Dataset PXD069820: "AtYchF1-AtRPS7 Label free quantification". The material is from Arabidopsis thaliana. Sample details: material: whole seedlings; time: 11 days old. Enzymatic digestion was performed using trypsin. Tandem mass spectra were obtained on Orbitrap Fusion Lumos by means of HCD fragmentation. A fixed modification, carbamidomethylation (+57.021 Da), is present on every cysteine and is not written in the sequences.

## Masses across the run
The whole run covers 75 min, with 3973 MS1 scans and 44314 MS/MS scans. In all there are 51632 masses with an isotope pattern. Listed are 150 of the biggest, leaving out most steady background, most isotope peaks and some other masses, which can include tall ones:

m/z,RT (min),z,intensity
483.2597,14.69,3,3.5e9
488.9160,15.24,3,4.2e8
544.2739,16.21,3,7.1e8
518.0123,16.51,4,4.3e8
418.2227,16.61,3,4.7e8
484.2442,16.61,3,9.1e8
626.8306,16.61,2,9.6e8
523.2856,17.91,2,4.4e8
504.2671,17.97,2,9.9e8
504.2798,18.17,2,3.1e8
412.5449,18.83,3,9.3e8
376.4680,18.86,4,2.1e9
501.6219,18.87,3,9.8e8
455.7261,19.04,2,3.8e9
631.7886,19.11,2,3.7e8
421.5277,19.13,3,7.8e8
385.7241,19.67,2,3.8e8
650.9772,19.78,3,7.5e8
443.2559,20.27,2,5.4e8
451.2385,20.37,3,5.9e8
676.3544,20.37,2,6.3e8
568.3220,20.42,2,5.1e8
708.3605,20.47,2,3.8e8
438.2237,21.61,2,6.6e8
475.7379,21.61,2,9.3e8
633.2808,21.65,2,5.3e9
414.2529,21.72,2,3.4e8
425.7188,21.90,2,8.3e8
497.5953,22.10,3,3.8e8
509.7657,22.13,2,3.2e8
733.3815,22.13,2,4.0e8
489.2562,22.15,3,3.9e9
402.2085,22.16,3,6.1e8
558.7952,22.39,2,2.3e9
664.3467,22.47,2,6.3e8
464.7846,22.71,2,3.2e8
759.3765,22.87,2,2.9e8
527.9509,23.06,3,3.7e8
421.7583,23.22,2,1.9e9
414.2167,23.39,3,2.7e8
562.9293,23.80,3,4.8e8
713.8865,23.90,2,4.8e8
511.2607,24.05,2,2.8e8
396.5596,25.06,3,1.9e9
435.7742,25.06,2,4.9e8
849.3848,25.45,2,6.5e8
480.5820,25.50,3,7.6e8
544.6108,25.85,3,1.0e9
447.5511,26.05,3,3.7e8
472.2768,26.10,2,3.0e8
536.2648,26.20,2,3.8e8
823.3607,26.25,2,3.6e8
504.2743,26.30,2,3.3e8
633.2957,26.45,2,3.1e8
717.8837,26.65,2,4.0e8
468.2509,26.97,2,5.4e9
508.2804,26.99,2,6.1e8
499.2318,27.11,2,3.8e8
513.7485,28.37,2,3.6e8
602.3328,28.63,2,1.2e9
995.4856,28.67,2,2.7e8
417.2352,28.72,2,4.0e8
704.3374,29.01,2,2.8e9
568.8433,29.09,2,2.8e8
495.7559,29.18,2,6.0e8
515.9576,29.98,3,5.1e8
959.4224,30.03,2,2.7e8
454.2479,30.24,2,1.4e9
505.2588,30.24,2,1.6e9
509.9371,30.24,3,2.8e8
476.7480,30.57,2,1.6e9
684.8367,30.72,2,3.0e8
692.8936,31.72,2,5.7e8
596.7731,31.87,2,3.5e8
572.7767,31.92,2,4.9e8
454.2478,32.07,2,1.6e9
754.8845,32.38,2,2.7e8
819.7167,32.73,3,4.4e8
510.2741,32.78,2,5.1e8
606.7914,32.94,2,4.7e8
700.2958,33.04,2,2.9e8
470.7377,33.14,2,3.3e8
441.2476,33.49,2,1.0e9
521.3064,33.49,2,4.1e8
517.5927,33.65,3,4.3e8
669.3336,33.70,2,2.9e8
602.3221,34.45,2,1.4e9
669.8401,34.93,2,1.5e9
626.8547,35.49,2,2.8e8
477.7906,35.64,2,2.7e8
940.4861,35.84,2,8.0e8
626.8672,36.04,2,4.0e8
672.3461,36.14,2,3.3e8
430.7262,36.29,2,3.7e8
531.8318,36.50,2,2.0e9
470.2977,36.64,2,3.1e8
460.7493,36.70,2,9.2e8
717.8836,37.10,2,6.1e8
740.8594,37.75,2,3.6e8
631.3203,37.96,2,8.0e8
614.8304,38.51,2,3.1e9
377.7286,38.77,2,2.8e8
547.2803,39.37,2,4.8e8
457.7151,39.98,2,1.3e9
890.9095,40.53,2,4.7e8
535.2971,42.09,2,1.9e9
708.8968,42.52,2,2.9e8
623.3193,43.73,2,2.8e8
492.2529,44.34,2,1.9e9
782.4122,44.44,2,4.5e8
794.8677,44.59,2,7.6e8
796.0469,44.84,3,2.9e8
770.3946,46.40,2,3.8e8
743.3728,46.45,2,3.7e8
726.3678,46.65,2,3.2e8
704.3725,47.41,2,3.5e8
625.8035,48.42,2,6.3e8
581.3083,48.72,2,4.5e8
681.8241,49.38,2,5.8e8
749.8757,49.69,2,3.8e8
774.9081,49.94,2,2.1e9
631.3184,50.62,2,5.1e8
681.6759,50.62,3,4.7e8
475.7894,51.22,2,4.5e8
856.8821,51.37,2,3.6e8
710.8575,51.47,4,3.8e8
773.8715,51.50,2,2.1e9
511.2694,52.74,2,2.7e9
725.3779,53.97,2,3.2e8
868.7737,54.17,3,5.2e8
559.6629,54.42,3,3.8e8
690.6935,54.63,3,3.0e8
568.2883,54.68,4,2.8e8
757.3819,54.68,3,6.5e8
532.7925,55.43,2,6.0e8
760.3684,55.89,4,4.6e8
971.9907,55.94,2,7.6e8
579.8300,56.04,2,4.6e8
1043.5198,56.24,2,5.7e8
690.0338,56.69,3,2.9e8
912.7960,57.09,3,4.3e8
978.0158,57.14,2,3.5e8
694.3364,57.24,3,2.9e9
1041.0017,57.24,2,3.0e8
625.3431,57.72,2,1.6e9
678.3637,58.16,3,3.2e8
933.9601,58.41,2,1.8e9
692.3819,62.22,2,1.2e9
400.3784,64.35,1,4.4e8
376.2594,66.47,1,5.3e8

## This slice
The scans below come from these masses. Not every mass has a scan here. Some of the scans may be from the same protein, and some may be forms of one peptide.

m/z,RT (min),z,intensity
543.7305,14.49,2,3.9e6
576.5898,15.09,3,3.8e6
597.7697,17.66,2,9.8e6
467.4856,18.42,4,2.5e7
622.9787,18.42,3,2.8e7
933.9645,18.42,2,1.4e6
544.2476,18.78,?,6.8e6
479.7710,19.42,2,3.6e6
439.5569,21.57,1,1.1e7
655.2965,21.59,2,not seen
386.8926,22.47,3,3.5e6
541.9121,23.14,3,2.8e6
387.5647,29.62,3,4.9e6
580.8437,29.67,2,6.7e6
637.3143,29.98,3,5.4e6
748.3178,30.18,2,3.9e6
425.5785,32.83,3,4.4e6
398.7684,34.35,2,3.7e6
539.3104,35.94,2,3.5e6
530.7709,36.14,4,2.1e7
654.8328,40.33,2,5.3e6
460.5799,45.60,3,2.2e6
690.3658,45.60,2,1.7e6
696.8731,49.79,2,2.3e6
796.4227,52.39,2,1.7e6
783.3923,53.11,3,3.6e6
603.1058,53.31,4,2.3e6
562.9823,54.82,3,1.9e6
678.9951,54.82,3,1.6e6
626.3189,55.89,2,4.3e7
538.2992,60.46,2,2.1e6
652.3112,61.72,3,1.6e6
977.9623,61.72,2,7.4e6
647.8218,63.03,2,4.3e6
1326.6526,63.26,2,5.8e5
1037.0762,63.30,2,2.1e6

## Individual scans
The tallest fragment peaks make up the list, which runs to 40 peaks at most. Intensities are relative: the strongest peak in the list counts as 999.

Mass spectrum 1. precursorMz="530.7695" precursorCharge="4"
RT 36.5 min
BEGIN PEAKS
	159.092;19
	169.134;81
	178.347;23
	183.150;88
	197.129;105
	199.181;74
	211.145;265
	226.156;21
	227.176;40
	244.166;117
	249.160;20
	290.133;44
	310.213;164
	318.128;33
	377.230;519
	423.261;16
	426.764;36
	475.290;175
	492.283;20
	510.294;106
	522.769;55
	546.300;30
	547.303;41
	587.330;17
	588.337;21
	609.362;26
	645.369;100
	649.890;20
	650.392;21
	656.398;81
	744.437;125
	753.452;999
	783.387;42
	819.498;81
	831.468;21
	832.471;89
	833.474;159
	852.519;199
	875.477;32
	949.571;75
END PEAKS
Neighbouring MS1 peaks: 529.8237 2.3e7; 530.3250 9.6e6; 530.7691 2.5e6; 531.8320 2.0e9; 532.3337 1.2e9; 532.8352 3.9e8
Candidate peptides: {"AQLDELKSDAVEAMESQKK": "40%"}
Protein: Probable ATP synthase 24 kDa subunit, mitochondrial (At2g21870, Q9SJ12), if the peptide is right
Annotated peaks: no assignments
Further peaks fit a co-eluting peptide: LLSVVSGLNR (2+, m/z 529.32): 227.176 (b2) | 546.300 (y5) | 645.369 (y6) | 656.398 (b7) | 744.437 (y7) | 831.468 (y8)

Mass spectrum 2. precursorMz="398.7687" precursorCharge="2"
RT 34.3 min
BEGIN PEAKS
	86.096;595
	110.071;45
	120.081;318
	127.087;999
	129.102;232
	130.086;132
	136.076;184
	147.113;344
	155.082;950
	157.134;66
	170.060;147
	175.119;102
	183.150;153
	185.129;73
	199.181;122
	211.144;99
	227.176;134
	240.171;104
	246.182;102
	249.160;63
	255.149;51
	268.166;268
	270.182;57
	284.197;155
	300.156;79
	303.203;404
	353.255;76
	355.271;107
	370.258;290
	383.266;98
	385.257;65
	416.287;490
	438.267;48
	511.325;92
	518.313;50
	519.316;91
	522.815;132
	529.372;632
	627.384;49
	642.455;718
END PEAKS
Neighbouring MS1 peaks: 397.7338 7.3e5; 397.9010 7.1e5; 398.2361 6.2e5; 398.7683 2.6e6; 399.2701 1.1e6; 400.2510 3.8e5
Candidate peptides: {"GPLLLGVK": "99%"}
Protein: Aconitate hydratase 2, mitochondrial (ACO2, Q94A28)
Annotated peaks: 147.113 (y1) | 246.182 (y2) | 303.203 (y3) | 416.287 (y4) | 529.372 (y5) | 642.455 (y6) | 370.258 (y7^2) | 155.082 (b2) | 268.166 (b3) | 129.102 (y1-H2O) | 130.086 (y1-NH3) | 127.087 (a2) | 240.171 (a3) | 183.150 (int(PL-CO)) | 199.181 (int(LL-CO)) | 211.144 (int(PL)) | 227.176 (int(LL)) | 270.182 (int(LGV)) | 284.197 (int(LLG)) | 383.266 (int(LLGV)) | 86.096 (imm. L/I)

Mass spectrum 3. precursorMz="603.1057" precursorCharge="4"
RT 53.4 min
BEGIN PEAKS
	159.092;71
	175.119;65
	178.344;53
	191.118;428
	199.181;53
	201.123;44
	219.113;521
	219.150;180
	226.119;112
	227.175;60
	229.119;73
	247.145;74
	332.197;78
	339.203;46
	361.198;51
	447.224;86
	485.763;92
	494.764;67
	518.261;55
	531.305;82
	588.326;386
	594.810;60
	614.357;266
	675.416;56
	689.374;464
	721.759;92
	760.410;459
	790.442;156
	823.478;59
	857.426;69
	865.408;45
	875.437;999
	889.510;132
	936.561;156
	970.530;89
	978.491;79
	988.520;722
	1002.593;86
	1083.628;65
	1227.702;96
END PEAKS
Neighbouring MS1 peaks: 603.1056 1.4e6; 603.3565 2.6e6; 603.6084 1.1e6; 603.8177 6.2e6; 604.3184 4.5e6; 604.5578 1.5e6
Candidate peptides: {"VFANLRPATVLPQLVDASTLKR": "90%"}
Protein: 3-isopropylmalate dehydrogenase 2, chloroplastic (IMDH2, P93832)
Annotated peaks: 175.119 (y1) | 675.416 (y6) | 790.442 (y7) | 889.510 (y8) | 1002.593 (y9) | 1227.702 (y11) | 614.357 (y11^2) | 721.759 (y20^3) | 247.145 (b2) | 219.150 (a2)
Further peaks fit a co-eluting peptide: AFLDATGGLWR (2+, m/z 603.82): 219.113 (b2) | 332.197 (b3) | 361.198 (y2) | 447.224 (b4) | 518.261 (b5) | 531.305 (y4) | 588.326 (y5) | 689.374 (y6) | 760.410 (y7) | 875.437 (y8) | 988.520 (y9)

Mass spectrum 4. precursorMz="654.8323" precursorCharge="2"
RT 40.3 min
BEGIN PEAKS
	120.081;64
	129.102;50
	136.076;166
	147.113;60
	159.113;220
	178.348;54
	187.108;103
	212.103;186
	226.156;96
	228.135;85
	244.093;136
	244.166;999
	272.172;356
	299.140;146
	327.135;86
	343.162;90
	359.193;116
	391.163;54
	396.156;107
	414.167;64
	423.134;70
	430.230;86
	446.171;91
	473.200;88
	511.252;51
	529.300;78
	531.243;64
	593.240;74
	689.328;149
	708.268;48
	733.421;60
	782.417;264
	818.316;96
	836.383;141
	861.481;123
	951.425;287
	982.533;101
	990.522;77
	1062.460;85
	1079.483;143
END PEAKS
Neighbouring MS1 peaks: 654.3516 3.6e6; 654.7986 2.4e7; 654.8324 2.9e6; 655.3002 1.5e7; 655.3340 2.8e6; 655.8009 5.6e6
Candidate peptides: {"YYSLPALNDPR": "90%"}
Protein: Aconitate hydratase 2, mitochondrial (ACO2, Q94A28) (or a close relative)
Annotated peaks: 272.172 (y2) | 782.417 (y7) | 982.533 (y9) | 327.135 (b2) | 414.167 (b3) | 396.156 (b3-H2O) | 299.140 (a2) | 343.162 (int(LND)) | 511.252 (int(PALND)) | 136.076 (imm. Y)

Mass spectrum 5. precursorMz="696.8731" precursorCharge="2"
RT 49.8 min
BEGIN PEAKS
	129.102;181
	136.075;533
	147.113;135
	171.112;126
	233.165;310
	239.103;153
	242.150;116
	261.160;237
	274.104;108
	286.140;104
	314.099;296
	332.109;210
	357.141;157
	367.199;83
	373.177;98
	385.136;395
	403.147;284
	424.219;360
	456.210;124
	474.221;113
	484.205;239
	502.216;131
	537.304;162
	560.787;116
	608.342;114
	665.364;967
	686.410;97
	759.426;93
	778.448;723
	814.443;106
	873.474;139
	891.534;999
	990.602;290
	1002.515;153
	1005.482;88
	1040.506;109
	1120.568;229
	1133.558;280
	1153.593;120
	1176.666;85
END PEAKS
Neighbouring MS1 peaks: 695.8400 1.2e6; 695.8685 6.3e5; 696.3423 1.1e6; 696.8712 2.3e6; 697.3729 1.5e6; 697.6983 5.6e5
Candidate peptides: {"ESDAVLLGAIGGYK": "99%"}
Protein: 3-isopropylmalate dehydrogenase 2, chloroplastic (IMDH2, P93832)
Annotated peaks: 147.113 (y1) | 367.199 (y3) | 424.219 (y4) | 537.304 (y5) | 608.342 (y6) | 665.364 (y7) | 778.448 (y8) | 891.534 (y9) | 990.602 (y10) | 1176.666 (y12) | 332.109 (b3) | 403.147 (b4) | 502.216 (b5) | 129.102 (y1-H2O) | 314.099 (b3-H2O) | 385.136 (b4-H2O) | 484.205 (b5-H2O) | 474.221 (a5) | 171.112 (int(AV)) | 242.150 (int(LGA)) | 274.104 (int(SDA)) | 286.140 (int(DAV)) | 136.075 (imm. Y)
Further peaks fit a co-eluting peptide: LFMENGIEELAK (2+, m/z 697.36): 261.160 (b2) | 759.426 (y7) | 873.474 (y8) | 1002.515 (y9) | 1133.558 (y10)

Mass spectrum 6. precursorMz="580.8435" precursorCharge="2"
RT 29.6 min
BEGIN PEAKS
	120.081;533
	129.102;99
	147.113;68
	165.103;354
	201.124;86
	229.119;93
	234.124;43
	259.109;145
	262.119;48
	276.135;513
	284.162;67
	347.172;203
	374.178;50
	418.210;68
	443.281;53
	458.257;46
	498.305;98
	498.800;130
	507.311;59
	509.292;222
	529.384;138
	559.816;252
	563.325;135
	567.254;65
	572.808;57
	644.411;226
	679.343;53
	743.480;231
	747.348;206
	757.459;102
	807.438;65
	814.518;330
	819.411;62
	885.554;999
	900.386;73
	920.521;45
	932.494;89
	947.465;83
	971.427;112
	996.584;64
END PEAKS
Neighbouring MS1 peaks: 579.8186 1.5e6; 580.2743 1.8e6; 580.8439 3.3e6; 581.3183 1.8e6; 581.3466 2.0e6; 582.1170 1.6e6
Candidate peptides: {"FQAAVDILRK": "99%"}
Protein: Probable ATP synthase 24 kDa subunit, mitochondrial (At2g21870, Q9SJ12)
Annotated peaks: 147.113 (y1) | 529.384 (y4) | 644.411 (y5) | 743.480 (y6) | 814.518 (y7) | 885.554 (y8) | 443.281 (y8^2) | 507.311 (y9^2) | 276.135 (b2) | 347.172 (b3) | 418.210 (b4) | 129.102 (y1-H2O) | 996.584 (y9-NH3) | 498.305 (y9-H2O^2) | 498.800 (y9-NH3^2) | 259.109 (b2-NH3) | 201.124 (int(DI-CO)) | 229.119 (int(DI)) | 120.081 (imm. F)

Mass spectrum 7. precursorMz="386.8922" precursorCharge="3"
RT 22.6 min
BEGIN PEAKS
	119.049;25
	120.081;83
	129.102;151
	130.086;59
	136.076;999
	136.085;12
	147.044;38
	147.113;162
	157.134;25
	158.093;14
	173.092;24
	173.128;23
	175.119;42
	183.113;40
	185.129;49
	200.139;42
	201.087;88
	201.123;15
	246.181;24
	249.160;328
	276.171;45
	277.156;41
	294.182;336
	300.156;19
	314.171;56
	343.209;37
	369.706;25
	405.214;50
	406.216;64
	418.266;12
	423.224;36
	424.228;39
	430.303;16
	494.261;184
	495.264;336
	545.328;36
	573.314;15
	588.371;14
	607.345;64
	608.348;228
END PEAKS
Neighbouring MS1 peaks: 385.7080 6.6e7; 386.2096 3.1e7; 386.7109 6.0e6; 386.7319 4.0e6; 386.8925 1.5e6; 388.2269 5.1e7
Candidate peptides: {"QVEIAFKPAR": "60%"}
Protein: Aconitate hydratase 2, mitochondrial (ACO2, Q94A28), if the peptide is right
Annotated peaks: 175.119 (y1) | 343.209 (y3) | 158.093 (y1-NH3) | 200.139 (a2) | 120.081 (imm. F)

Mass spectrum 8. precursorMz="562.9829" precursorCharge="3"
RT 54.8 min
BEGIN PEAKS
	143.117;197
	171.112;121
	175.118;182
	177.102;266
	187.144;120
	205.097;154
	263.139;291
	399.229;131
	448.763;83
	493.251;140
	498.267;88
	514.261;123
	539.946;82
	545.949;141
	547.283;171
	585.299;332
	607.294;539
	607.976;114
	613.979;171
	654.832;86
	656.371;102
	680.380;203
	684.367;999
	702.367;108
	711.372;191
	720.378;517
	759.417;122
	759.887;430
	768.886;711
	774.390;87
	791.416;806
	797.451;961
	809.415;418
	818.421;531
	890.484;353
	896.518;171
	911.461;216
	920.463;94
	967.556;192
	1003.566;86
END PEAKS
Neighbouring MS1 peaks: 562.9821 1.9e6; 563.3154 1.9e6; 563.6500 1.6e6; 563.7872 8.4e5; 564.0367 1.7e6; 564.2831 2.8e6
Candidate peptides: {"RIEDAVLVALNNGFR": "99%"}
Protein: 3-isopropylmalate dehydrogenase 2, chloroplastic (IMDH2, P93832)
Annotated peaks: 175.118 (y1) | 493.251 (y4) | 607.294 (y5) | 720.378 (y6) | 791.416 (y7) | 890.484 (y8) | 1003.566 (y9) | 514.261 (b4) | 585.299 (b5) | 684.367 (b6) | 797.451 (b7) | 896.518 (b8) | 448.763 (b8^2) | 967.556 (b9) | 774.390 (y7-NH3) | 656.371 (a6) | 143.117 (int(AV-CO)) | 171.112 (int(AV)) | 177.102 (int(GF-CO)) | 205.097 (int(GF))

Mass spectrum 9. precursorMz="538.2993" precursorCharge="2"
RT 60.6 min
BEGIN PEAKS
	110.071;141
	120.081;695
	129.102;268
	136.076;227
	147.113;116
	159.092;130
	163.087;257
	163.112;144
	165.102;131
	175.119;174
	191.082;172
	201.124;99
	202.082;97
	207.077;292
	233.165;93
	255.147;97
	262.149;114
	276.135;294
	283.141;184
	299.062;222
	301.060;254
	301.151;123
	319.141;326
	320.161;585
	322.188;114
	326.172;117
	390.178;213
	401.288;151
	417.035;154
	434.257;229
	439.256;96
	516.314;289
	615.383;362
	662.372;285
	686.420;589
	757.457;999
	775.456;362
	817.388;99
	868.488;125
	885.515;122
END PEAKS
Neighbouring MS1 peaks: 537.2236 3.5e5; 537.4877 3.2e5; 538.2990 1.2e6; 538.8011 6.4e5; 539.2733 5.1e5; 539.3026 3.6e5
Candidate peptides: {"[Carbamyl]-FQAAVDILR": "90%"}
Protein: Probable ATP synthase 24 kDa subunit, mitochondrial (At2g21870, Q9SJ12)
Annotated peaks: 175.119 (y1) | 401.288 (y3) | 516.314 (y4) | 615.383 (y5) | 686.420 (y6) | 757.457 (y7) | 885.515 (y8) | 191.082 (b1) | 319.141 (b2) | 390.178 (b3) | 868.488 (y8-NH3) | 434.257 (y8-H2O^2) | 163.087 (a1) | 120.081 (imm. F)

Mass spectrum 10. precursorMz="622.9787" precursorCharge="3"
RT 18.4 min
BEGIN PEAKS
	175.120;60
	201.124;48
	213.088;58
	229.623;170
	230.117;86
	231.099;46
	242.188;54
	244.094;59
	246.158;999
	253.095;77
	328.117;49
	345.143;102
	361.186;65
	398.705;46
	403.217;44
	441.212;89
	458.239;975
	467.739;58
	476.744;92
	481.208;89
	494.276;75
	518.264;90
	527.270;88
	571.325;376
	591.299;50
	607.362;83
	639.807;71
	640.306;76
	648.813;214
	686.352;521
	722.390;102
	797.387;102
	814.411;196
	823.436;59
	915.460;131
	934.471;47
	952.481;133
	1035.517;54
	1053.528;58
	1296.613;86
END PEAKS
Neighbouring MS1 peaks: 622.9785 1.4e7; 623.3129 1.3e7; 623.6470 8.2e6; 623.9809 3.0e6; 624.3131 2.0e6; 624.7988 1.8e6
Candidate peptides: {"IKHDIDTETQDIPDAR": "99%"}
Protein: Probable ATP synthase 24 kDa subunit, mitochondrial (At2g21870, Q9SJ12)
Annotated peaks: 175.120 (y1) | 246.158 (y2) | 361.186 (y3) | 458.239 (y4) | 229.623 (y4^2) | 571.325 (y5) | 686.352 (y6) | 814.411 (y7) | 915.460 (y8) | 242.188 (b2) | 494.276 (b4) | 607.362 (b5) | 722.390 (b6) | 823.436 (b7) | 952.481 (b8) | 476.744 (b8^2) | 1053.528 (b9) | 527.270 (b9^2) | 591.299 (b10^2) | 1296.613 (b11) | 648.813 (b11^2) | 441.212 (y4-NH3) | 797.387 (y7-NH3) | 398.705 (y7-H2O^2) | 403.217 (b7-H2O^2) | 934.471 (b8-H2O) | 467.739 (b8-H2O^2) | 1035.517 (b9-H2O) | 518.264 (b9-H2O^2) | 639.807 (b11-H2O^2) | 213.088 (int(PD)) | 230.117 (int(TQ)) | 231.099 (int(TE)) | 244.094 (int(QD)) | 253.095 (int(HD)) | 345.143 (int(TQD)) | 481.208 (int(HDID)) | 640.306 (b11-H2O^2 iso1)

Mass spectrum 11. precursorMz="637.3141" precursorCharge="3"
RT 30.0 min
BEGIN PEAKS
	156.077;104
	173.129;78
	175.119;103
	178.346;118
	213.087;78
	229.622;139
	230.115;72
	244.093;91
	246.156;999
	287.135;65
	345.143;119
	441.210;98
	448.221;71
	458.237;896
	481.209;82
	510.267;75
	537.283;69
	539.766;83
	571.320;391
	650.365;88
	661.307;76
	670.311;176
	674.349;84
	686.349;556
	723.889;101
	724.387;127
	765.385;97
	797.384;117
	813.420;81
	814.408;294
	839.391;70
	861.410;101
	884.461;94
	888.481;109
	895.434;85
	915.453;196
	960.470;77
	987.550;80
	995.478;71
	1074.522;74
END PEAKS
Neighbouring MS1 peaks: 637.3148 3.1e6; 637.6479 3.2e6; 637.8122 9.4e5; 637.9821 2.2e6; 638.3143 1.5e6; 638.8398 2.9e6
Candidate peptides: {"IK[Carbamyl]HDIDTETQDIPDAR": "45%", "[Carbamyl]-IKHDIDTETQDIPDAR": "40%"}
Protein: Probable ATP synthase 24 kDa subunit, mitochondrial (At2g21870, Q9SJ12)
Annotated peaks (top candidate): 175.119 (y1) | 246.156 (y2) | 458.237 (y4) | 229.622 (y4^2) | 571.320 (y5) | 686.349 (y6) | 814.408 (y7) | 915.453 (y8) | 537.283 (b4) | 650.365 (b5) | 765.385 (b6) | 995.478 (b8) | 670.311 (b11^2) | 441.210 (y4-NH3) | 797.384 (y7-NH3) | 539.766 (b9-H2O^2) | 661.307 (b11-H2O^2) | 213.087 (int(PD)) | 230.115 (int(TQ)) | 244.093 (int(QD)) | 345.143 (int(TQD)) | 481.209 (int(HDID))

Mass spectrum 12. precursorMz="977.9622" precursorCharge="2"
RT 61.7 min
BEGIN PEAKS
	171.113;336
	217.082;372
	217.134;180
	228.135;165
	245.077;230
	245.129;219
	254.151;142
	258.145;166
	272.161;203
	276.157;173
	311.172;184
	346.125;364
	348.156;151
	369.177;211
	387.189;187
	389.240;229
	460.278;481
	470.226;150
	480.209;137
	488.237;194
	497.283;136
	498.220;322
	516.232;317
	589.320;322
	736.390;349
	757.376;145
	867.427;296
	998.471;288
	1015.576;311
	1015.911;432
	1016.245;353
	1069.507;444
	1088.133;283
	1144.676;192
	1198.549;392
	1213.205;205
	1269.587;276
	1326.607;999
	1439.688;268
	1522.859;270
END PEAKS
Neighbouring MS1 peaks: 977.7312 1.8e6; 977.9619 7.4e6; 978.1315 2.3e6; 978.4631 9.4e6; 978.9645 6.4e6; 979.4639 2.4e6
Candidate peptides: {"GLTDELGAEAMMFEALEK": "99%"}
Protein: Probable ATP synthase 24 kDa subunit, mitochondrial (At2g21870, Q9SJ12)
Annotated peaks: 276.157 (y2) | 389.240 (y3) | 460.278 (y4) | 589.320 (y5) | 736.390 (y6) | 867.427 (y7) | 998.471 (y8) | 1069.507 (y9) | 1198.549 (y10) | 1269.587 (y11) | 1326.607 (y12) | 1439.688 (y13) | 171.113 (b2) | 272.161 (b3) | 387.189 (b4) | 516.232 (b5) | 757.376 (b8) | 258.145 (y2-H2O) | 254.151 (b3-H2O) | 369.177 (b4-H2O) | 498.220 (b5-H2O) | 488.237 (a5) | 217.082 (int(TD)) | 245.077 (int(DE)) | 346.125 (int(TDE)) | 348.156 (int(FEA))

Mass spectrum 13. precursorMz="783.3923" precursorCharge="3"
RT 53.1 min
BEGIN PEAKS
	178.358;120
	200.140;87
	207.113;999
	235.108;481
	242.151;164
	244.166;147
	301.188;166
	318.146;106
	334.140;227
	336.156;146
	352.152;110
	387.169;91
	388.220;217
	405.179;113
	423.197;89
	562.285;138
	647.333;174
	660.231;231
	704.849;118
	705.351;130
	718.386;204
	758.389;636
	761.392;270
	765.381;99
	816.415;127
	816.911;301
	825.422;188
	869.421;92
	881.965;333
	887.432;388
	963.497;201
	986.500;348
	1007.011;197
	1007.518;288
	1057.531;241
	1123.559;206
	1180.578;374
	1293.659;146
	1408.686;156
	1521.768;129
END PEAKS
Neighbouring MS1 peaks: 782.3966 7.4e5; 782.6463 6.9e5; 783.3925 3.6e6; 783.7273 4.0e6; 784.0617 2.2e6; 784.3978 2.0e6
Candidate peptides: {"AYTSYLQLDLGHVEPCISGPK": "99%"}
Protein: Aconitate hydratase 2, mitochondrial (ACO2, Q94A28)
Annotated peaks: 244.166 (y2) | 301.188 (y3) | 388.220 (y4) | 758.389 (y7) | 887.432 (y8) | 986.500 (y9) | 1123.559 (y10) | 562.285 (y10^2) | 1180.578 (y11) | 1293.659 (y12) | 647.333 (y12^2) | 1408.686 (y13) | 704.849 (y13^2) | 1521.768 (y14) | 761.392 (y14^2) | 825.422 (y15^2) | 881.965 (y16^2) | 963.497 (y17^2) | 1007.011 (y18^2) | 1057.531 (y19^2) | 235.108 (b2) | 336.156 (b3) | 242.151 (y5-H2O^2) | 869.421 (y8-H2O) | 816.415 (y15-H2O^2) | 816.911 (y15-NH3^2) | 318.146 (b3-H2O) | 405.179 (b4-H2O) | 207.113 (a2) | 334.140 (int(YTS-H2O)) | 352.152 (int(YTS)) | 423.197 (int(DLGH)) | 705.351 (y13^2 iso1) | 1007.518 (y18^2 iso1)

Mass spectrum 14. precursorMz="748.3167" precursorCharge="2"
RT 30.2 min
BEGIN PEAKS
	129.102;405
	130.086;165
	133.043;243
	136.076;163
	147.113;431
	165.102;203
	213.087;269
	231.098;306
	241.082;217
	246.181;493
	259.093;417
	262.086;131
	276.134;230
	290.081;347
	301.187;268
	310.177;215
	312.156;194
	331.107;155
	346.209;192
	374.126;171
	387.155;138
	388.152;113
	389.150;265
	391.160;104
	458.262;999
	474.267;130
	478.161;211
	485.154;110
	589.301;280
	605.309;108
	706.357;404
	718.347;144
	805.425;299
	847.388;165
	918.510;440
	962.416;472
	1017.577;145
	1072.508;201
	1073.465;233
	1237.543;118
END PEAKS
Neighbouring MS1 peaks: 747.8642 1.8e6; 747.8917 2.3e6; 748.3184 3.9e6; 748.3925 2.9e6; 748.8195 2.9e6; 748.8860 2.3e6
Candidate peptides: {"EEFQDEEMPDVK": "99%"}
Protein: Probable ATP synthase 24 kDa subunit, mitochondrial (At2g21870, Q9SJ12)
Annotated peaks: 147.113 (y1) | 246.181 (y2) | 458.262 (y4) | 589.301 (y5) | 718.347 (y6) | 847.388 (y7) | 962.416 (y8) | 1237.543 (y10) | 259.093 (b2) | 129.102 (y1-H2O) | 130.086 (y1-NH3) | 241.082 (b2-H2O) | 388.152 (b3-H2O) | 231.098 (a2) | 213.087 (int(PD)) | 276.134 (int(FQ)) | 312.156 (int(PDV)) | 391.160 (int(FQD))
Further peaks fit a co-eluting peptide: STCEVLVTMQAQK (2+, m/z 747.87): 346.209 (y3) | 474.267 (y4) | 478.161 (b4) | 605.309 (y5) | 706.357 (y6) | 805.425 (y7) | 918.510 (y8) | 1017.577 (y9)

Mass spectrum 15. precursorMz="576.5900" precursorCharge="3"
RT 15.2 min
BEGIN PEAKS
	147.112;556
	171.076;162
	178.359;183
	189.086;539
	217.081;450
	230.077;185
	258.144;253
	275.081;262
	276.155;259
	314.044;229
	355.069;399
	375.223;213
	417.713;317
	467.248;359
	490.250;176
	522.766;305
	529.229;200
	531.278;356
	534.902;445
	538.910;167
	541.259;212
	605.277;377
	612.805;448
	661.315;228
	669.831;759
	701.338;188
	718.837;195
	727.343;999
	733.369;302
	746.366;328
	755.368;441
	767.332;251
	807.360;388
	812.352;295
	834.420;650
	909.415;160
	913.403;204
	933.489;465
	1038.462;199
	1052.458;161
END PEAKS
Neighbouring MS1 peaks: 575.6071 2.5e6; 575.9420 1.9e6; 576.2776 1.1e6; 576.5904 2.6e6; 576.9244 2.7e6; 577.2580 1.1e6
Candidate peptides: {"NCDNYQVTKDDVEK": "99%"}
Protein: Aconitate hydratase 2, mitochondrial (ACO2, Q94A28)
Annotated peaks: 147.112 (y1) | 276.155 (y2) | 375.223 (y3) | 490.250 (y4) | 605.277 (y5) | 733.369 (y6) | 834.420 (y7) | 417.713 (y7^2) | 933.489 (y8) | 467.248 (y8^2) | 531.278 (y9^2) | 612.805 (y10^2) | 669.831 (y11^2) | 727.343 (y12^2) | 807.360 (y13^2) | 275.081 (b2) | 258.144 (y2-H2O) | 522.766 (y9-NH3^2) | 661.315 (y11-NH3^2) | 718.837 (y12-NH3^2) | 230.077 (int(DN))

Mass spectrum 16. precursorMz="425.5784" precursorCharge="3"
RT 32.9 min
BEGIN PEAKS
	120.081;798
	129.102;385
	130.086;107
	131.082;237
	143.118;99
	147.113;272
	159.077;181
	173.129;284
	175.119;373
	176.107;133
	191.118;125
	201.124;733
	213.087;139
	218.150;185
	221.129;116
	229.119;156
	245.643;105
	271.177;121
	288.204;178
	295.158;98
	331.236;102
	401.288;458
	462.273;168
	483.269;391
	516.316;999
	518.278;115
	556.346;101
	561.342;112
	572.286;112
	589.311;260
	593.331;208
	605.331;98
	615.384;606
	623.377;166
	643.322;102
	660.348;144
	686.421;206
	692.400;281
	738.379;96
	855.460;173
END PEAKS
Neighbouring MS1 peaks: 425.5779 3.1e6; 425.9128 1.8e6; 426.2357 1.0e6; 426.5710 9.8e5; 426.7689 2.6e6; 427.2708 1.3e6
Relative to scan 9, the neutral mass is about 199.13 Da heavier. Recurring here: that scan's y1, y3, y4, y5 and y6. Shifted by that mass: scan 9's b2 to 518.278 (b4 here), b3 to 589.311 (b5 here).
Candidate peptides: {"NKFQAAVDILR": "99%"}
Protein: Probable ATP synthase 24 kDa subunit, mitochondrial (At2g21870, Q9SJ12)
Annotated peaks: 175.119 (y1) | 288.204 (y2) | 401.288 (y3) | 516.316 (y4) | 615.384 (y5) | 686.421 (y6) | 518.278 (b4) | 589.311 (b5) | 295.158 (b5^2) | 660.348 (b6) | 271.177 (y2-NH3) | 572.286 (b5-NH3) | 643.322 (b6-NH3) | 201.124 (int(DI-CO)) | 229.119 (int(DI)) | 120.081 (imm. F)

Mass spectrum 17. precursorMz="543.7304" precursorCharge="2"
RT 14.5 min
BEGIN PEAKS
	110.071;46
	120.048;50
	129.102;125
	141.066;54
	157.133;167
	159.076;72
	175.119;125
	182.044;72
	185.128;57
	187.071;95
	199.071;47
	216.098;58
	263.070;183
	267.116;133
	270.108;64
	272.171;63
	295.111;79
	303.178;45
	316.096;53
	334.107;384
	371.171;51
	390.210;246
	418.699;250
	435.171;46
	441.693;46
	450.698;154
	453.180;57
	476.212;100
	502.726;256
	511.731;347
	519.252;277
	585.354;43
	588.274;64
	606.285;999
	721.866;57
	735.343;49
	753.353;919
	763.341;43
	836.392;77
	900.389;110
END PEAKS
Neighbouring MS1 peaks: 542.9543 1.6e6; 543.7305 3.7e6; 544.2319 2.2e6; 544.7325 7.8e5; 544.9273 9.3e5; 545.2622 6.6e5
Candidate peptides: {"ADM[Oxidation]FSESQR": "99%"}
Protein: Probable ATP synthase 24 kDa subunit, mitochondrial (At2g21870, Q9SJ12)
Annotated peaks: 175.119 (y1) | 303.178 (y2) | 390.210 (y3) | 519.252 (y4) | 606.285 (y5) | 753.353 (y6) | 900.389 (y7) | 450.698 (y7^2) | 187.071 (b2) | 334.107 (b3) | 588.274 (y5-H2O) | 735.343 (y6-H2O) | 836.392 (y7-CH4SO) | 418.699 (y7-CH4SO^2) | 441.693 (y7-H2O^2) | 270.108 (b3-CH4SO) | 316.096 (b3-H2O) | 159.076 (a2) | 511.731 (precursor-CH4SO^2) | 216.098 (int(SQ)) | 263.070 (int(DM[Oxidation])) | 267.116 (int(M[Oxidation]F-CO)) | 295.111 (int(M[Oxidation]F))

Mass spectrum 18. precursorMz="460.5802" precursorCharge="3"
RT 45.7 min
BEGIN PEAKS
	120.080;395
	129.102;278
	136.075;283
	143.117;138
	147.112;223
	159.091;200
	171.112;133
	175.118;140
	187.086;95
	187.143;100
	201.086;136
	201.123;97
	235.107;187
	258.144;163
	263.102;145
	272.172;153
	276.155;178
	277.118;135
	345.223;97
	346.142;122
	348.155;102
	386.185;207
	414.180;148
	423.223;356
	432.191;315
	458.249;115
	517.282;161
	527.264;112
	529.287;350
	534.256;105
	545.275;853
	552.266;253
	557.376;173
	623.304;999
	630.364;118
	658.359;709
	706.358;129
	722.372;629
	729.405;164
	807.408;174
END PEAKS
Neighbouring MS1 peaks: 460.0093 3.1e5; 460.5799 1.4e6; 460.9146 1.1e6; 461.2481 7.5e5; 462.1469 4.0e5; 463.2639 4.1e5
Candidate peptides: {"KGMDLLVAEFEK": "99%"}
Protein: Probable ATP synthase 24 kDa subunit, mitochondrial (At2g21870, Q9SJ12)
Annotated peaks: 147.112 (y1) | 276.155 (y2) | 423.223 (y3) | 552.266 (y4) | 623.304 (y5) | 722.372 (y6) | 432.191 (b4) | 545.275 (b5) | 658.359 (b6) | 129.102 (y1-H2O) | 258.144 (y2-H2O) | 534.256 (y4-H2O) | 414.180 (b4-H2O) | 527.264 (b5-H2O) | 517.282 (a5) | 630.364 (a6) | 143.117 (int(VA-CO)) | 171.112 (int(VA)) | 201.086 (int(AE)) | 277.118 (int(EF)) | 348.155 (int(AEF)) | 120.080 (imm. F)

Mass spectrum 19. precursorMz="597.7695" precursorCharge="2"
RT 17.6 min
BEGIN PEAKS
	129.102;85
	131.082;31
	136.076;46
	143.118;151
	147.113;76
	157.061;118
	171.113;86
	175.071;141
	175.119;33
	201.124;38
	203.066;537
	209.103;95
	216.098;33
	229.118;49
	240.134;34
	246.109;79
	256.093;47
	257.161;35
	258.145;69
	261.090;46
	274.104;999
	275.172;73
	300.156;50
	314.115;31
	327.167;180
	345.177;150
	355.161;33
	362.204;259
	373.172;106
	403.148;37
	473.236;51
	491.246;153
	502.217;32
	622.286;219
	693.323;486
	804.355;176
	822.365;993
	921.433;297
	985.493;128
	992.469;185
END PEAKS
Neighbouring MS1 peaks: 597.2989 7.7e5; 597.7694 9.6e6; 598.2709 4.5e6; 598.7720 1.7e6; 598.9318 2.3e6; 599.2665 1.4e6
Candidate peptides: {"SDAVEAMESQK": "99%"}
Protein: Probable ATP synthase 24 kDa subunit, mitochondrial (At2g21870, Q9SJ12)
Annotated peaks: 147.113 (y1) | 275.172 (y2) | 362.204 (y3) | 491.246 (y4) | 622.286 (y5) | 693.323 (y6) | 822.365 (y7) | 921.433 (y8) | 992.469 (y9) | 203.066 (b2) | 274.104 (b3) | 373.172 (b4) | 502.217 (b5) | 129.102 (y1-H2O) | 257.161 (y2-H2O) | 258.145 (y2-NH3) | 345.177 (y3-NH3) | 473.236 (y4-H2O) | 804.355 (y7-H2O) | 256.093 (b3-H2O) | 355.161 (b4-H2O) | 175.071 (a2) | 246.109 (a3) | 143.118 (int(AV-CO)) | 171.113 (int(AV)) | 201.124 (int(VE-CO)) | 216.098 (int(SQ)) | 229.118 (int(VE)) | 261.090 (int(ME)) | 300.156 (int(AVE))

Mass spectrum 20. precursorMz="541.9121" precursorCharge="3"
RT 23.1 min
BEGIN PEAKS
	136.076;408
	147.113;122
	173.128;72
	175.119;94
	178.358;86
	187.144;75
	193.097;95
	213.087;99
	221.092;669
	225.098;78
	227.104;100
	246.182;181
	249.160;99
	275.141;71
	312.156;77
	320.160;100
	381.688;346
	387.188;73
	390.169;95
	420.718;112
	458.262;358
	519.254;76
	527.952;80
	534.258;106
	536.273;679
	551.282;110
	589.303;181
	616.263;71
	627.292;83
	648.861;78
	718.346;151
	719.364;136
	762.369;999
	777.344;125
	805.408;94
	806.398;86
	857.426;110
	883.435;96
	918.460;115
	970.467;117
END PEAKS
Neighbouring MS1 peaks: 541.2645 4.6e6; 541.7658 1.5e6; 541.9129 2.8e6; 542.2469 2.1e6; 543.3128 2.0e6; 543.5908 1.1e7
Compared with scan 14, this peptide measures about 128.10 Da heavier. Shared peaks include scan 14's y1, y2, y4, y5 and y6. Shifted by that mass: that scan's b2 to 387.188 (b3 here).
Candidate peptides: {"KEEFQDEEMPDVK": "99%"}
Protein: Probable ATP synthase 24 kDa subunit, mitochondrial (At2g21870, Q9SJ12)
Annotated peaks: 147.113 (y1) | 246.182 (y2) | 458.262 (y4) | 589.303 (y5) | 718.346 (y6) | 387.188 (b3) | 534.258 (b4) | 777.344 (b6)
Further peaks fit a co-eluting peptide: YGVPEPYEK (2+, m/z 541.26): 221.092 (b2) | 320.160 (b3) | 536.273 (y4) | 762.369 (y6) | 918.460 (y8)

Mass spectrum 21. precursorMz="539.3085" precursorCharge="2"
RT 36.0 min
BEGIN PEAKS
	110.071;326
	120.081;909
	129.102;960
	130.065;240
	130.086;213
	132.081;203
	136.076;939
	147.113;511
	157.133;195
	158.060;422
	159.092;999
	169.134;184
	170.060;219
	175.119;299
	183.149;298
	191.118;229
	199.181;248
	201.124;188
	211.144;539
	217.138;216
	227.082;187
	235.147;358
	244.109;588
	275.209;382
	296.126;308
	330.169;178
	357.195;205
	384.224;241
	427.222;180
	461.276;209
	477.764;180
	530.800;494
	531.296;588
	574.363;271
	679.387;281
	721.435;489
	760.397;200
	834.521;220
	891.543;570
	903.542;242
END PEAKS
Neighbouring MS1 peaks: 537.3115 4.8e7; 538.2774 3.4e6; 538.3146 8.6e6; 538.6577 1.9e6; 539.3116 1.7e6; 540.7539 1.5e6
Candidate peptides: {"WGLFIADKK": "99%"}
Protein: Phosphoethanolamine N-methyltransferase 2 (NMT2, Q944H0)
Annotated peaks: 147.113 (y1) | 275.209 (y2) | 461.276 (y4) | 574.363 (y5) | 721.435 (y6) | 834.521 (y7) | 891.543 (y8) | 244.109 (b2) | 357.195 (b3) | 129.102 (y1-H2O) | 130.086 (y1-NH3) | 530.800 (precursor-NH3^2) | 120.081 (imm. F) | 159.092 (imm. W)

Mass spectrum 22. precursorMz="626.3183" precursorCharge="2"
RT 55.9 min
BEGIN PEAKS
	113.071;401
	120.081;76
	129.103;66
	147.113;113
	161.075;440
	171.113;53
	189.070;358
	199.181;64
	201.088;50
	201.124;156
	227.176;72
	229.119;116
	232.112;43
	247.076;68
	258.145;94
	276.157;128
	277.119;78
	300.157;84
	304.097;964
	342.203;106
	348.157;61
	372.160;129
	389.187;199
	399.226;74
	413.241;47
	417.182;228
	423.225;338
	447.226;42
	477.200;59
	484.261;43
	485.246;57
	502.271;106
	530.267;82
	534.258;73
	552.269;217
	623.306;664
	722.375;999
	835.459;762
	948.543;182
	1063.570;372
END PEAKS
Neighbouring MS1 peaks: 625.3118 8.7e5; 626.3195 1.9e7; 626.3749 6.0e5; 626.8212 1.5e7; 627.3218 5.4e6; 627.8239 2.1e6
Relative to scan 18, the neutral mass is about 128.10 Da lighter. Recurring here: that scan's y1, y2, y3, y4, y5 and y6. Shifted by that mass: scan 18's b4 to 304.097 (b3 here), b5 to 417.182 (b4 here), b6 to 530.267 (b5 here).
Candidate peptides: {"GMDLLVAEFEK": "99%"}
Protein: Probable ATP synthase 24 kDa subunit, mitochondrial (At2g21870, Q9SJ12)
Annotated peaks: 147.113 (y1) | 276.157 (y2) | 423.225 (y3) | 552.269 (y4) | 623.306 (y5) | 722.375 (y6) | 835.459 (y7) | 948.543 (y8) | 1063.570 (y9) | 189.070 (b2) | 304.097 (b3) | 417.182 (b4) | 530.267 (b5) | 129.103 (y1-H2O) | 258.145 (y2-H2O) | 534.258 (y4-H2O) | 161.075 (a2) | 389.187 (a4) | 502.271 (a5) | 171.113 (int(VA)) | 199.181 (int(LL-CO)) | 201.088 (int(AE)) | 201.124 (int(DL-CO)) | 227.176 (int(LL)) | 229.119 (int(DL)) | 247.076 (int(MD)) | 277.119 (int(EF)) | 300.157 (int(VAE)) | 342.203 (int(DLL)) | 348.157 (int(AEF)) | 413.241 (int(LVAE)) | 447.226 (int(VAEF)) | 477.200 (int(AEFE)) | 120.081 (imm. F)

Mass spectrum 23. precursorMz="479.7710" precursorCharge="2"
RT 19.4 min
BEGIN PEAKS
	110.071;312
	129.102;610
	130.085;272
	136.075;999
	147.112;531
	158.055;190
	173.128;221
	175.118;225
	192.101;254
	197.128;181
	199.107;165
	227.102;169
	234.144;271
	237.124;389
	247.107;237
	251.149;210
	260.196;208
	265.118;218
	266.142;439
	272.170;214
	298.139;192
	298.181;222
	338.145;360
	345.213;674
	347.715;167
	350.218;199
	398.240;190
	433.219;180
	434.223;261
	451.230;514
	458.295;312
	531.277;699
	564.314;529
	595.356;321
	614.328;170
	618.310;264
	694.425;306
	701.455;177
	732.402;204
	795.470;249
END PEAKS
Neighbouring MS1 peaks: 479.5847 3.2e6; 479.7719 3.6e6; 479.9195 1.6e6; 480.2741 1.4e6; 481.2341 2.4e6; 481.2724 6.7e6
Candidate peptides: {"YTVHLPTK": "99%"}
Protein: Aconitate hydratase 2, mitochondrial (ACO2, Q94A28)
Annotated peaks: 147.112 (y1) | 345.213 (y3) | 458.295 (y4) | 595.356 (y5) | 298.181 (y5^2) | 694.425 (y6) | 347.715 (y6^2) | 795.470 (y7) | 398.240 (y7^2) | 265.118 (b2) | 614.328 (b5) | 129.102 (y1-H2O) | 130.085 (y1-NH3) | 247.107 (b2-H2O) | 237.124 (a2) | 199.107 (int(PT)) | 251.149 (int(HL)) | 350.218 (int(VHL)) | 110.071 (imm. H) | 136.075 (imm. Y)

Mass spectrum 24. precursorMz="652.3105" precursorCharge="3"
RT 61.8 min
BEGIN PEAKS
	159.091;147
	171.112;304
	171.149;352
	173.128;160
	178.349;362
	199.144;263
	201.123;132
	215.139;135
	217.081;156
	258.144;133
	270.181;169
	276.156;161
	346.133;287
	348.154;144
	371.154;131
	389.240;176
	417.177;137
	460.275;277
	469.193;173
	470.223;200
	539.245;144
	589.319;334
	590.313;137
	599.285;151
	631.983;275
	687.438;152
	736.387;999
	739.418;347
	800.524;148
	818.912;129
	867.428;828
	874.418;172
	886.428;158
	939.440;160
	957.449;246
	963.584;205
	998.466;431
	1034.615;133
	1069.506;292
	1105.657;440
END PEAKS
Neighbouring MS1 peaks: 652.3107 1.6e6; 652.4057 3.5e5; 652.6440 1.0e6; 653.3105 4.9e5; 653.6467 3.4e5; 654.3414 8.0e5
Same neutral mass as scan 12, in a different charge state and at about the same time. Shared peaks include scan 12's y2, y3, y4, y5, y6, y7, y8 and y9.
Candidate peptides: {"GLTDELGAEAMMFEALEK": "99%"}
Protein: Probable ATP synthase 24 kDa subunit, mitochondrial (At2g21870, Q9SJ12)
Annotated peaks: 276.156 (y2) | 389.240 (y3) | 460.275 (y4) | 589.319 (y5) | 736.387 (y6) | 867.428 (y7) | 998.466 (y8) | 1069.506 (y9) | 171.112 (b2) | 957.449 (b10) | 258.144 (y2-H2O) | 939.440 (b10-H2O) | 215.139 (int(LT)) | 217.081 (int(TD)) | 348.154 (int(FEA))

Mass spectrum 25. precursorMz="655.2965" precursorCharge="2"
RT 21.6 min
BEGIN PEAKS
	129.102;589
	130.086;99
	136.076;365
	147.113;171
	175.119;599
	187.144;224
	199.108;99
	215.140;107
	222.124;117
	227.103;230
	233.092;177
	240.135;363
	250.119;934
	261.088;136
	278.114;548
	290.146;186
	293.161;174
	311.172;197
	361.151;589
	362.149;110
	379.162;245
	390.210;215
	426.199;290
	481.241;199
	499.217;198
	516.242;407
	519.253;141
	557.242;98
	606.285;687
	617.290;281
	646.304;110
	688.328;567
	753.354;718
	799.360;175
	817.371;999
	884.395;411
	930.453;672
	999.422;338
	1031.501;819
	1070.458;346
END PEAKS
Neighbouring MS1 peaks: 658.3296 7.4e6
Relative to scan 17, this peptide measures about 223.13 Da heavier. Shared peaks include scan 17's y1, y3, y4, y5 and y6. Moved by the same mass: scan 17's b3 to 557.242 (b5 here).
Candidate peptides: {"[Gln->pyro-Glu]-QKADMFSESQR": "99%"}
Protein: Probable ATP synthase 24 kDa subunit, mitochondrial (At2g21870, Q9SJ12)
Annotated peaks: 175.119 (y1) | 390.210 (y3) | 519.253 (y4) | 606.285 (y5) | 753.354 (y6) | 884.395 (y7) | 999.422 (y8) | 1070.458 (y9) | 240.135 (b2) | 311.172 (b3) | 426.199 (b4) | 557.242 (b5) | 222.124 (b2-H2O) | 293.161 (b3-H2O)

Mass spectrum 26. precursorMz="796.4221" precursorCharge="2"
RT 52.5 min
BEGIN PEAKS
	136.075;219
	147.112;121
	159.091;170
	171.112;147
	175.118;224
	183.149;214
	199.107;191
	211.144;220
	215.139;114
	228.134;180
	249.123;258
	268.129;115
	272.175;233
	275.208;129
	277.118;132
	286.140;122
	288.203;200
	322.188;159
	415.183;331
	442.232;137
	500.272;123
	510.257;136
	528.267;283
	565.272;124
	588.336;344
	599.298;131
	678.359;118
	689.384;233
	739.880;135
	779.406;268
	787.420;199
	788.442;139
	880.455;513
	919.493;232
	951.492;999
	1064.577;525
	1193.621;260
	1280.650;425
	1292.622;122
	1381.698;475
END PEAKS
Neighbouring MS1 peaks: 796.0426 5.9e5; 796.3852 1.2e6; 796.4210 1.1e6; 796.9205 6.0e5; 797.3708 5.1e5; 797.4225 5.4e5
Candidate peptides: {"LPTSEIATTINEFR": "99%"}
Protein: K(+) efflux antiporter 2, chloroplastic (KEA2, O65272)
Annotated peaks: 175.118 (y1) | 322.188 (y2) | 565.272 (y4) | 678.359 (y5) | 779.406 (y6) | 880.455 (y7) | 951.492 (y8) | 1064.577 (y9) | 1193.621 (y10) | 1280.650 (y11) | 1381.698 (y12) | 739.880 (y13^2) | 211.144 (b2) | 528.267 (b5) | 510.257 (b5-H2O) | 183.149 (a2) | 500.272 (a5) | 787.420 (precursor-H2O^2) | 171.112 (int(PT-CO)) | 199.107 (int(PT)) | 215.139 (int(TI)) | 228.134 (int(IN)) | 249.123 (int(EF-CO)) | 268.129 (int(PTS-H2O)) | 277.118 (int(EF)) | 286.140 (int(PTS)) | 415.183 (int(PTSE))

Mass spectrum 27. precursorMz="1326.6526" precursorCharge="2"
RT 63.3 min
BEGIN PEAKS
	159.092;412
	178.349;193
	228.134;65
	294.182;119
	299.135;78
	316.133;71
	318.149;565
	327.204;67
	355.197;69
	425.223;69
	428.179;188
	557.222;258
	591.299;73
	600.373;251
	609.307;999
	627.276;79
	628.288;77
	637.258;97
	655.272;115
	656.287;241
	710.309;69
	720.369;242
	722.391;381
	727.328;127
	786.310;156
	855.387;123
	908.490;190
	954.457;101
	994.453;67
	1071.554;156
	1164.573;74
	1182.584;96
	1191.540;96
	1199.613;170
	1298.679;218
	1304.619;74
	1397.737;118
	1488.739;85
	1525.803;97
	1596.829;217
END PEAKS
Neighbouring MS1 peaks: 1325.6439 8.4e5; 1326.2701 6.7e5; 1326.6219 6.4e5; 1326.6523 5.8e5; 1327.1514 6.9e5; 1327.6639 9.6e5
Candidate peptides: {"DVWPSNEEVAQVVQYSVLPSMFK": "99%"}
Protein: Aconitate hydratase 2, mitochondrial (ACO2, Q94A28)
Annotated peaks: 294.182 (y2) | 425.223 (y3) | 609.307 (y5) | 722.391 (y6) | 908.490 (y8) | 1071.554 (y9) | 1199.613 (y10) | 1298.679 (y11) | 1397.737 (y12) | 1525.803 (y13) | 1596.829 (y14) | 591.299 (y5-H2O) | 1182.584 (y10-NH3) | 228.134 (int(QV)) | 299.135 (int(PSN)) | 316.133 (int(PSM)) | 327.204 (int(QVV)) | 428.179 (int(PSNE)) | 557.222 (int(PSNEE)) | 656.287 (int(PSNEEV)) | 159.092 (imm. W)

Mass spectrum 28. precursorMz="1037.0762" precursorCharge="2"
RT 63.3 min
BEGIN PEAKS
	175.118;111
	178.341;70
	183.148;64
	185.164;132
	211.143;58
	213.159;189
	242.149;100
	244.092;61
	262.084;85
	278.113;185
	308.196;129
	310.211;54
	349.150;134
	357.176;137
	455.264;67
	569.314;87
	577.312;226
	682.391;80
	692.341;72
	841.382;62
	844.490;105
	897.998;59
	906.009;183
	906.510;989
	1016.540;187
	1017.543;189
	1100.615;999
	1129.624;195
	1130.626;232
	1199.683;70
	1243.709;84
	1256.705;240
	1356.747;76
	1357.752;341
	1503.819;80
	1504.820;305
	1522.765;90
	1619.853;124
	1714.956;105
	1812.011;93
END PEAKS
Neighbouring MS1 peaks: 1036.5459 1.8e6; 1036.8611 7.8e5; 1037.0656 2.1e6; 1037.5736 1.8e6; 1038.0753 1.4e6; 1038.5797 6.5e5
Candidate peptides: {"VILQDFTGVPVIVDLAAM[Oxidation]R": "85%", "VILQDFTGVPVLVDLASMR": "5%"}
Annotated peaks (top candidate): 175.118 (y1) | 577.312 (y5) | 692.341 (y6) | 1100.615 (y10) | 1199.683 (y11) | 1256.705 (y12) | 1357.752 (y13) | 1504.820 (y14) | 1619.853 (y15) | 213.159 (b2) | 185.164 (a2) | 242.149 (int(LQ)) | 244.092 (int(QD)) | 310.211 (int(PVI)) | 357.176 (int(LQD))

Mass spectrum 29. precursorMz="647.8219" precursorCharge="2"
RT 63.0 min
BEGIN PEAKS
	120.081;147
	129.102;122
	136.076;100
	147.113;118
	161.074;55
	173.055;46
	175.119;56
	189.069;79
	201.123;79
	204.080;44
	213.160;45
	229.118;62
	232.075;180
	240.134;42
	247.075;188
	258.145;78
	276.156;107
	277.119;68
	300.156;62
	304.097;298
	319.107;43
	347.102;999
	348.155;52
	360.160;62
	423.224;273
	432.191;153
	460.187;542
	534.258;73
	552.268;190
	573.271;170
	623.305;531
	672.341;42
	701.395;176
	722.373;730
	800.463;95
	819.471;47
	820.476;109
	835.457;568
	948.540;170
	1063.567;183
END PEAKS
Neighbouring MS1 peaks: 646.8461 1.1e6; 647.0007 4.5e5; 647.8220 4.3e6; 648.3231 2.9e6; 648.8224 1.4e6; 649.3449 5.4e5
Compared with scan 22, the neutral mass is about 43.01 Da heavier. Recurring here: scan 22's y2, y3, y4, y5, y6, y7, y8 and y9. Moved by the same mass: that scan's b2 to 232.075, b3 to 347.102, b4 to 460.187, b5 to 573.271.
Candidate peptides: {"[Carbamyl]-GMDLLVAEFEK": "90%"}
Protein: Probable ATP synthase 24 kDa subunit, mitochondrial (At2g21870, Q9SJ12)
Annotated peaks: 147.113 (y1) | 276.156 (y2) | 423.224 (y3) | 552.268 (y4) | 623.305 (y5) | 722.373 (y6) | 835.457 (y7) | 948.540 (y8) | 1063.567 (y9) | 232.075 (b2) | 347.102 (b3) | 460.187 (b4) | 573.271 (b5) | 672.341 (b6) | 129.102 (y1-H2O) | 258.145 (y2-H2O) | 534.258 (y4-H2O) | 204.080 (a2) | 319.107 (a3) | 432.191 (a4) | 201.123 (int(DL-CO)) | 213.160 (int(LV)) | 229.118 (int(DL)) | 247.075 (int(MD)) | 277.119 (int(EF)) | 300.156 (int(VAE)) | 348.155 (int(AEF)) | 360.160 (int(MDL)) | 120.081 (imm. F)

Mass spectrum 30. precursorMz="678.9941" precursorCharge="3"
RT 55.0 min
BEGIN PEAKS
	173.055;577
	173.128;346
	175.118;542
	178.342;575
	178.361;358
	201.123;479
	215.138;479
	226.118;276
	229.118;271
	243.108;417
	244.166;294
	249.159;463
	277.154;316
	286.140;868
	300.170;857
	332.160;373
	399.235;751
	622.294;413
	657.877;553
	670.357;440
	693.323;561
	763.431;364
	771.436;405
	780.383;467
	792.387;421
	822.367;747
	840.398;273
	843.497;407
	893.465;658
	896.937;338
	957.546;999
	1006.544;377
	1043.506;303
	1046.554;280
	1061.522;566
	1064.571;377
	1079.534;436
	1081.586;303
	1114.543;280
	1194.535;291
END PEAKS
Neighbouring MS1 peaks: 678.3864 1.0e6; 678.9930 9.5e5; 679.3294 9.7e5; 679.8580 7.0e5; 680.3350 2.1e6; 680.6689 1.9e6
Candidate peptides: {"[Carbamyl]-AQLDELKSDAVEAMESQK": "35%"}
Protein: Probable ATP synthase 24 kDa subunit, mitochondrial (At2g21870, Q9SJ12), if the peptide is right
Annotated peaks: 622.294 (y5) | 693.323 (y6) | 822.367 (y7) | 1194.535 (y11) | 840.398 (y15^2) | 896.937 (y16^2) | 243.108 (b2) | 1043.506 (b9) | 1114.543 (b10)

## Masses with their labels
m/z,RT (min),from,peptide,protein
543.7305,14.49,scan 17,ADM[Oxidation]FSESQR,At2g21870
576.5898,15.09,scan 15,NCDNYQVTKDDVEK,ACO2
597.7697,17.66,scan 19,SDAVEAMESQK,At2g21870
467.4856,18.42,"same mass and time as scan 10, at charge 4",IKHDIDTETQDIPDAR,At2g21870
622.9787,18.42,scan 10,IKHDIDTETQDIPDAR,At2g21870
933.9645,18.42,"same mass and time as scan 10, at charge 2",IKHDIDTETQDIPDAR,At2g21870
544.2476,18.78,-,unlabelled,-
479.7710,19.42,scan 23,YTVHLPTK,ACO2
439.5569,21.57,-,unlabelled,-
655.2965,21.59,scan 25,[Gln->pyro-Glu]-QKADMFSESQR,At2g21870
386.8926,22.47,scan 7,QVEIAFKPAR (uncertain),"ACO2, if the peptide is right"
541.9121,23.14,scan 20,KEEFQDEEMPDVK,At2g21870
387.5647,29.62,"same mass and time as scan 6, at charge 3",FQAAVDILRK,At2g21870
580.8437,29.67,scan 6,FQAAVDILRK,At2g21870
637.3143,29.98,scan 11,IK[Carbamyl]HDIDTETQDIPDAR (site uncertain),At2g21870
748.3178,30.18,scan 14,EEFQDEEMPDVK,At2g21870
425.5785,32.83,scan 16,NKFQAAVDILR,At2g21870
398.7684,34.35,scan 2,GPLLLGVK,ACO2
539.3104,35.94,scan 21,WGLFIADKK,NMT2
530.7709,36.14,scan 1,AQLDELKSDAVEAMESQKK (only a guess),"At2g21870, if the peptide is right"
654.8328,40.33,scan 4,YYSLPALNDPR,ACO2 (or a close relative)
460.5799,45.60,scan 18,KGMDLLVAEFEK,At2g21870
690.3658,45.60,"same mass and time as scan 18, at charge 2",KGMDLLVAEFEK,At2g21870
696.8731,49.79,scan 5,ESDAVLLGAIGGYK,IMDH2
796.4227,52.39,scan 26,LPTSEIATTINEFR,KEA2
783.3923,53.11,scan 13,AYTSYLQLDLGHVEPCISGPK,ACO2
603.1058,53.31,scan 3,VFANLRPATVLPQLVDASTLKR,IMDH2
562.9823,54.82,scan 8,RIEDAVLVALNNGFR,IMDH2
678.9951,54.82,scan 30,[Carbamyl]-AQLDELKSDAVEAMESQK (only a guess),"At2g21870, if the peptide is right"
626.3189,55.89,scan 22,GMDLLVAEFEK,At2g21870
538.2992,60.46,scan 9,[Carbamyl]-FQAAVDILR,At2g21870
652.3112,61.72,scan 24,GLTDELGAEAMMFEALEK,At2g21870
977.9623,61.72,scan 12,GLTDELGAEAMMFEALEK,At2g21870
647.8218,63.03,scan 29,[Carbamyl]-GMDLLVAEFEK,At2g21870
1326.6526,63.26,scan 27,DVWPSNEEVAQVVQYSVLPSMFK,ACO2
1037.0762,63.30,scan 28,VILQDFTGVPVIVDLAAM[Oxidation]R,-

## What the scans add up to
- Scans 2, 4, 13, 15, 23 and 27: 6 peptides of Aconitate hydratase 2, mitochondrial (ACO2, Q94A28). These scans cover residues 122-132, 150-163, 455-475, 689-711, 888-895 and 937-944 of its 995 residues. 1 of the peptides could also come from a close relative. Scan 7 may belong here too.
- Scans 3, 5 and 8: 3 peptides of 3-isopropylmalate dehydrogenase 2, chloroplastic (IMDH2, P93832). These scans cover residues 105-118, 141-162 and 358-372 of its 405 residues.
- Scans 6, 9, 10, 11, 12, 14, 16, 17, 18, 19, 20, 22, 24, 25 and 29: 12 peptides of Probable ATP synthase 24 kDa subunit, mitochondrial (At2g21870, Q9SJ12). These scans cover residues 56-67, 92-118, 132-149, 164-175, 208-218 and 220-232 of its 240 residues. Scans 1 and 30 may belong here too.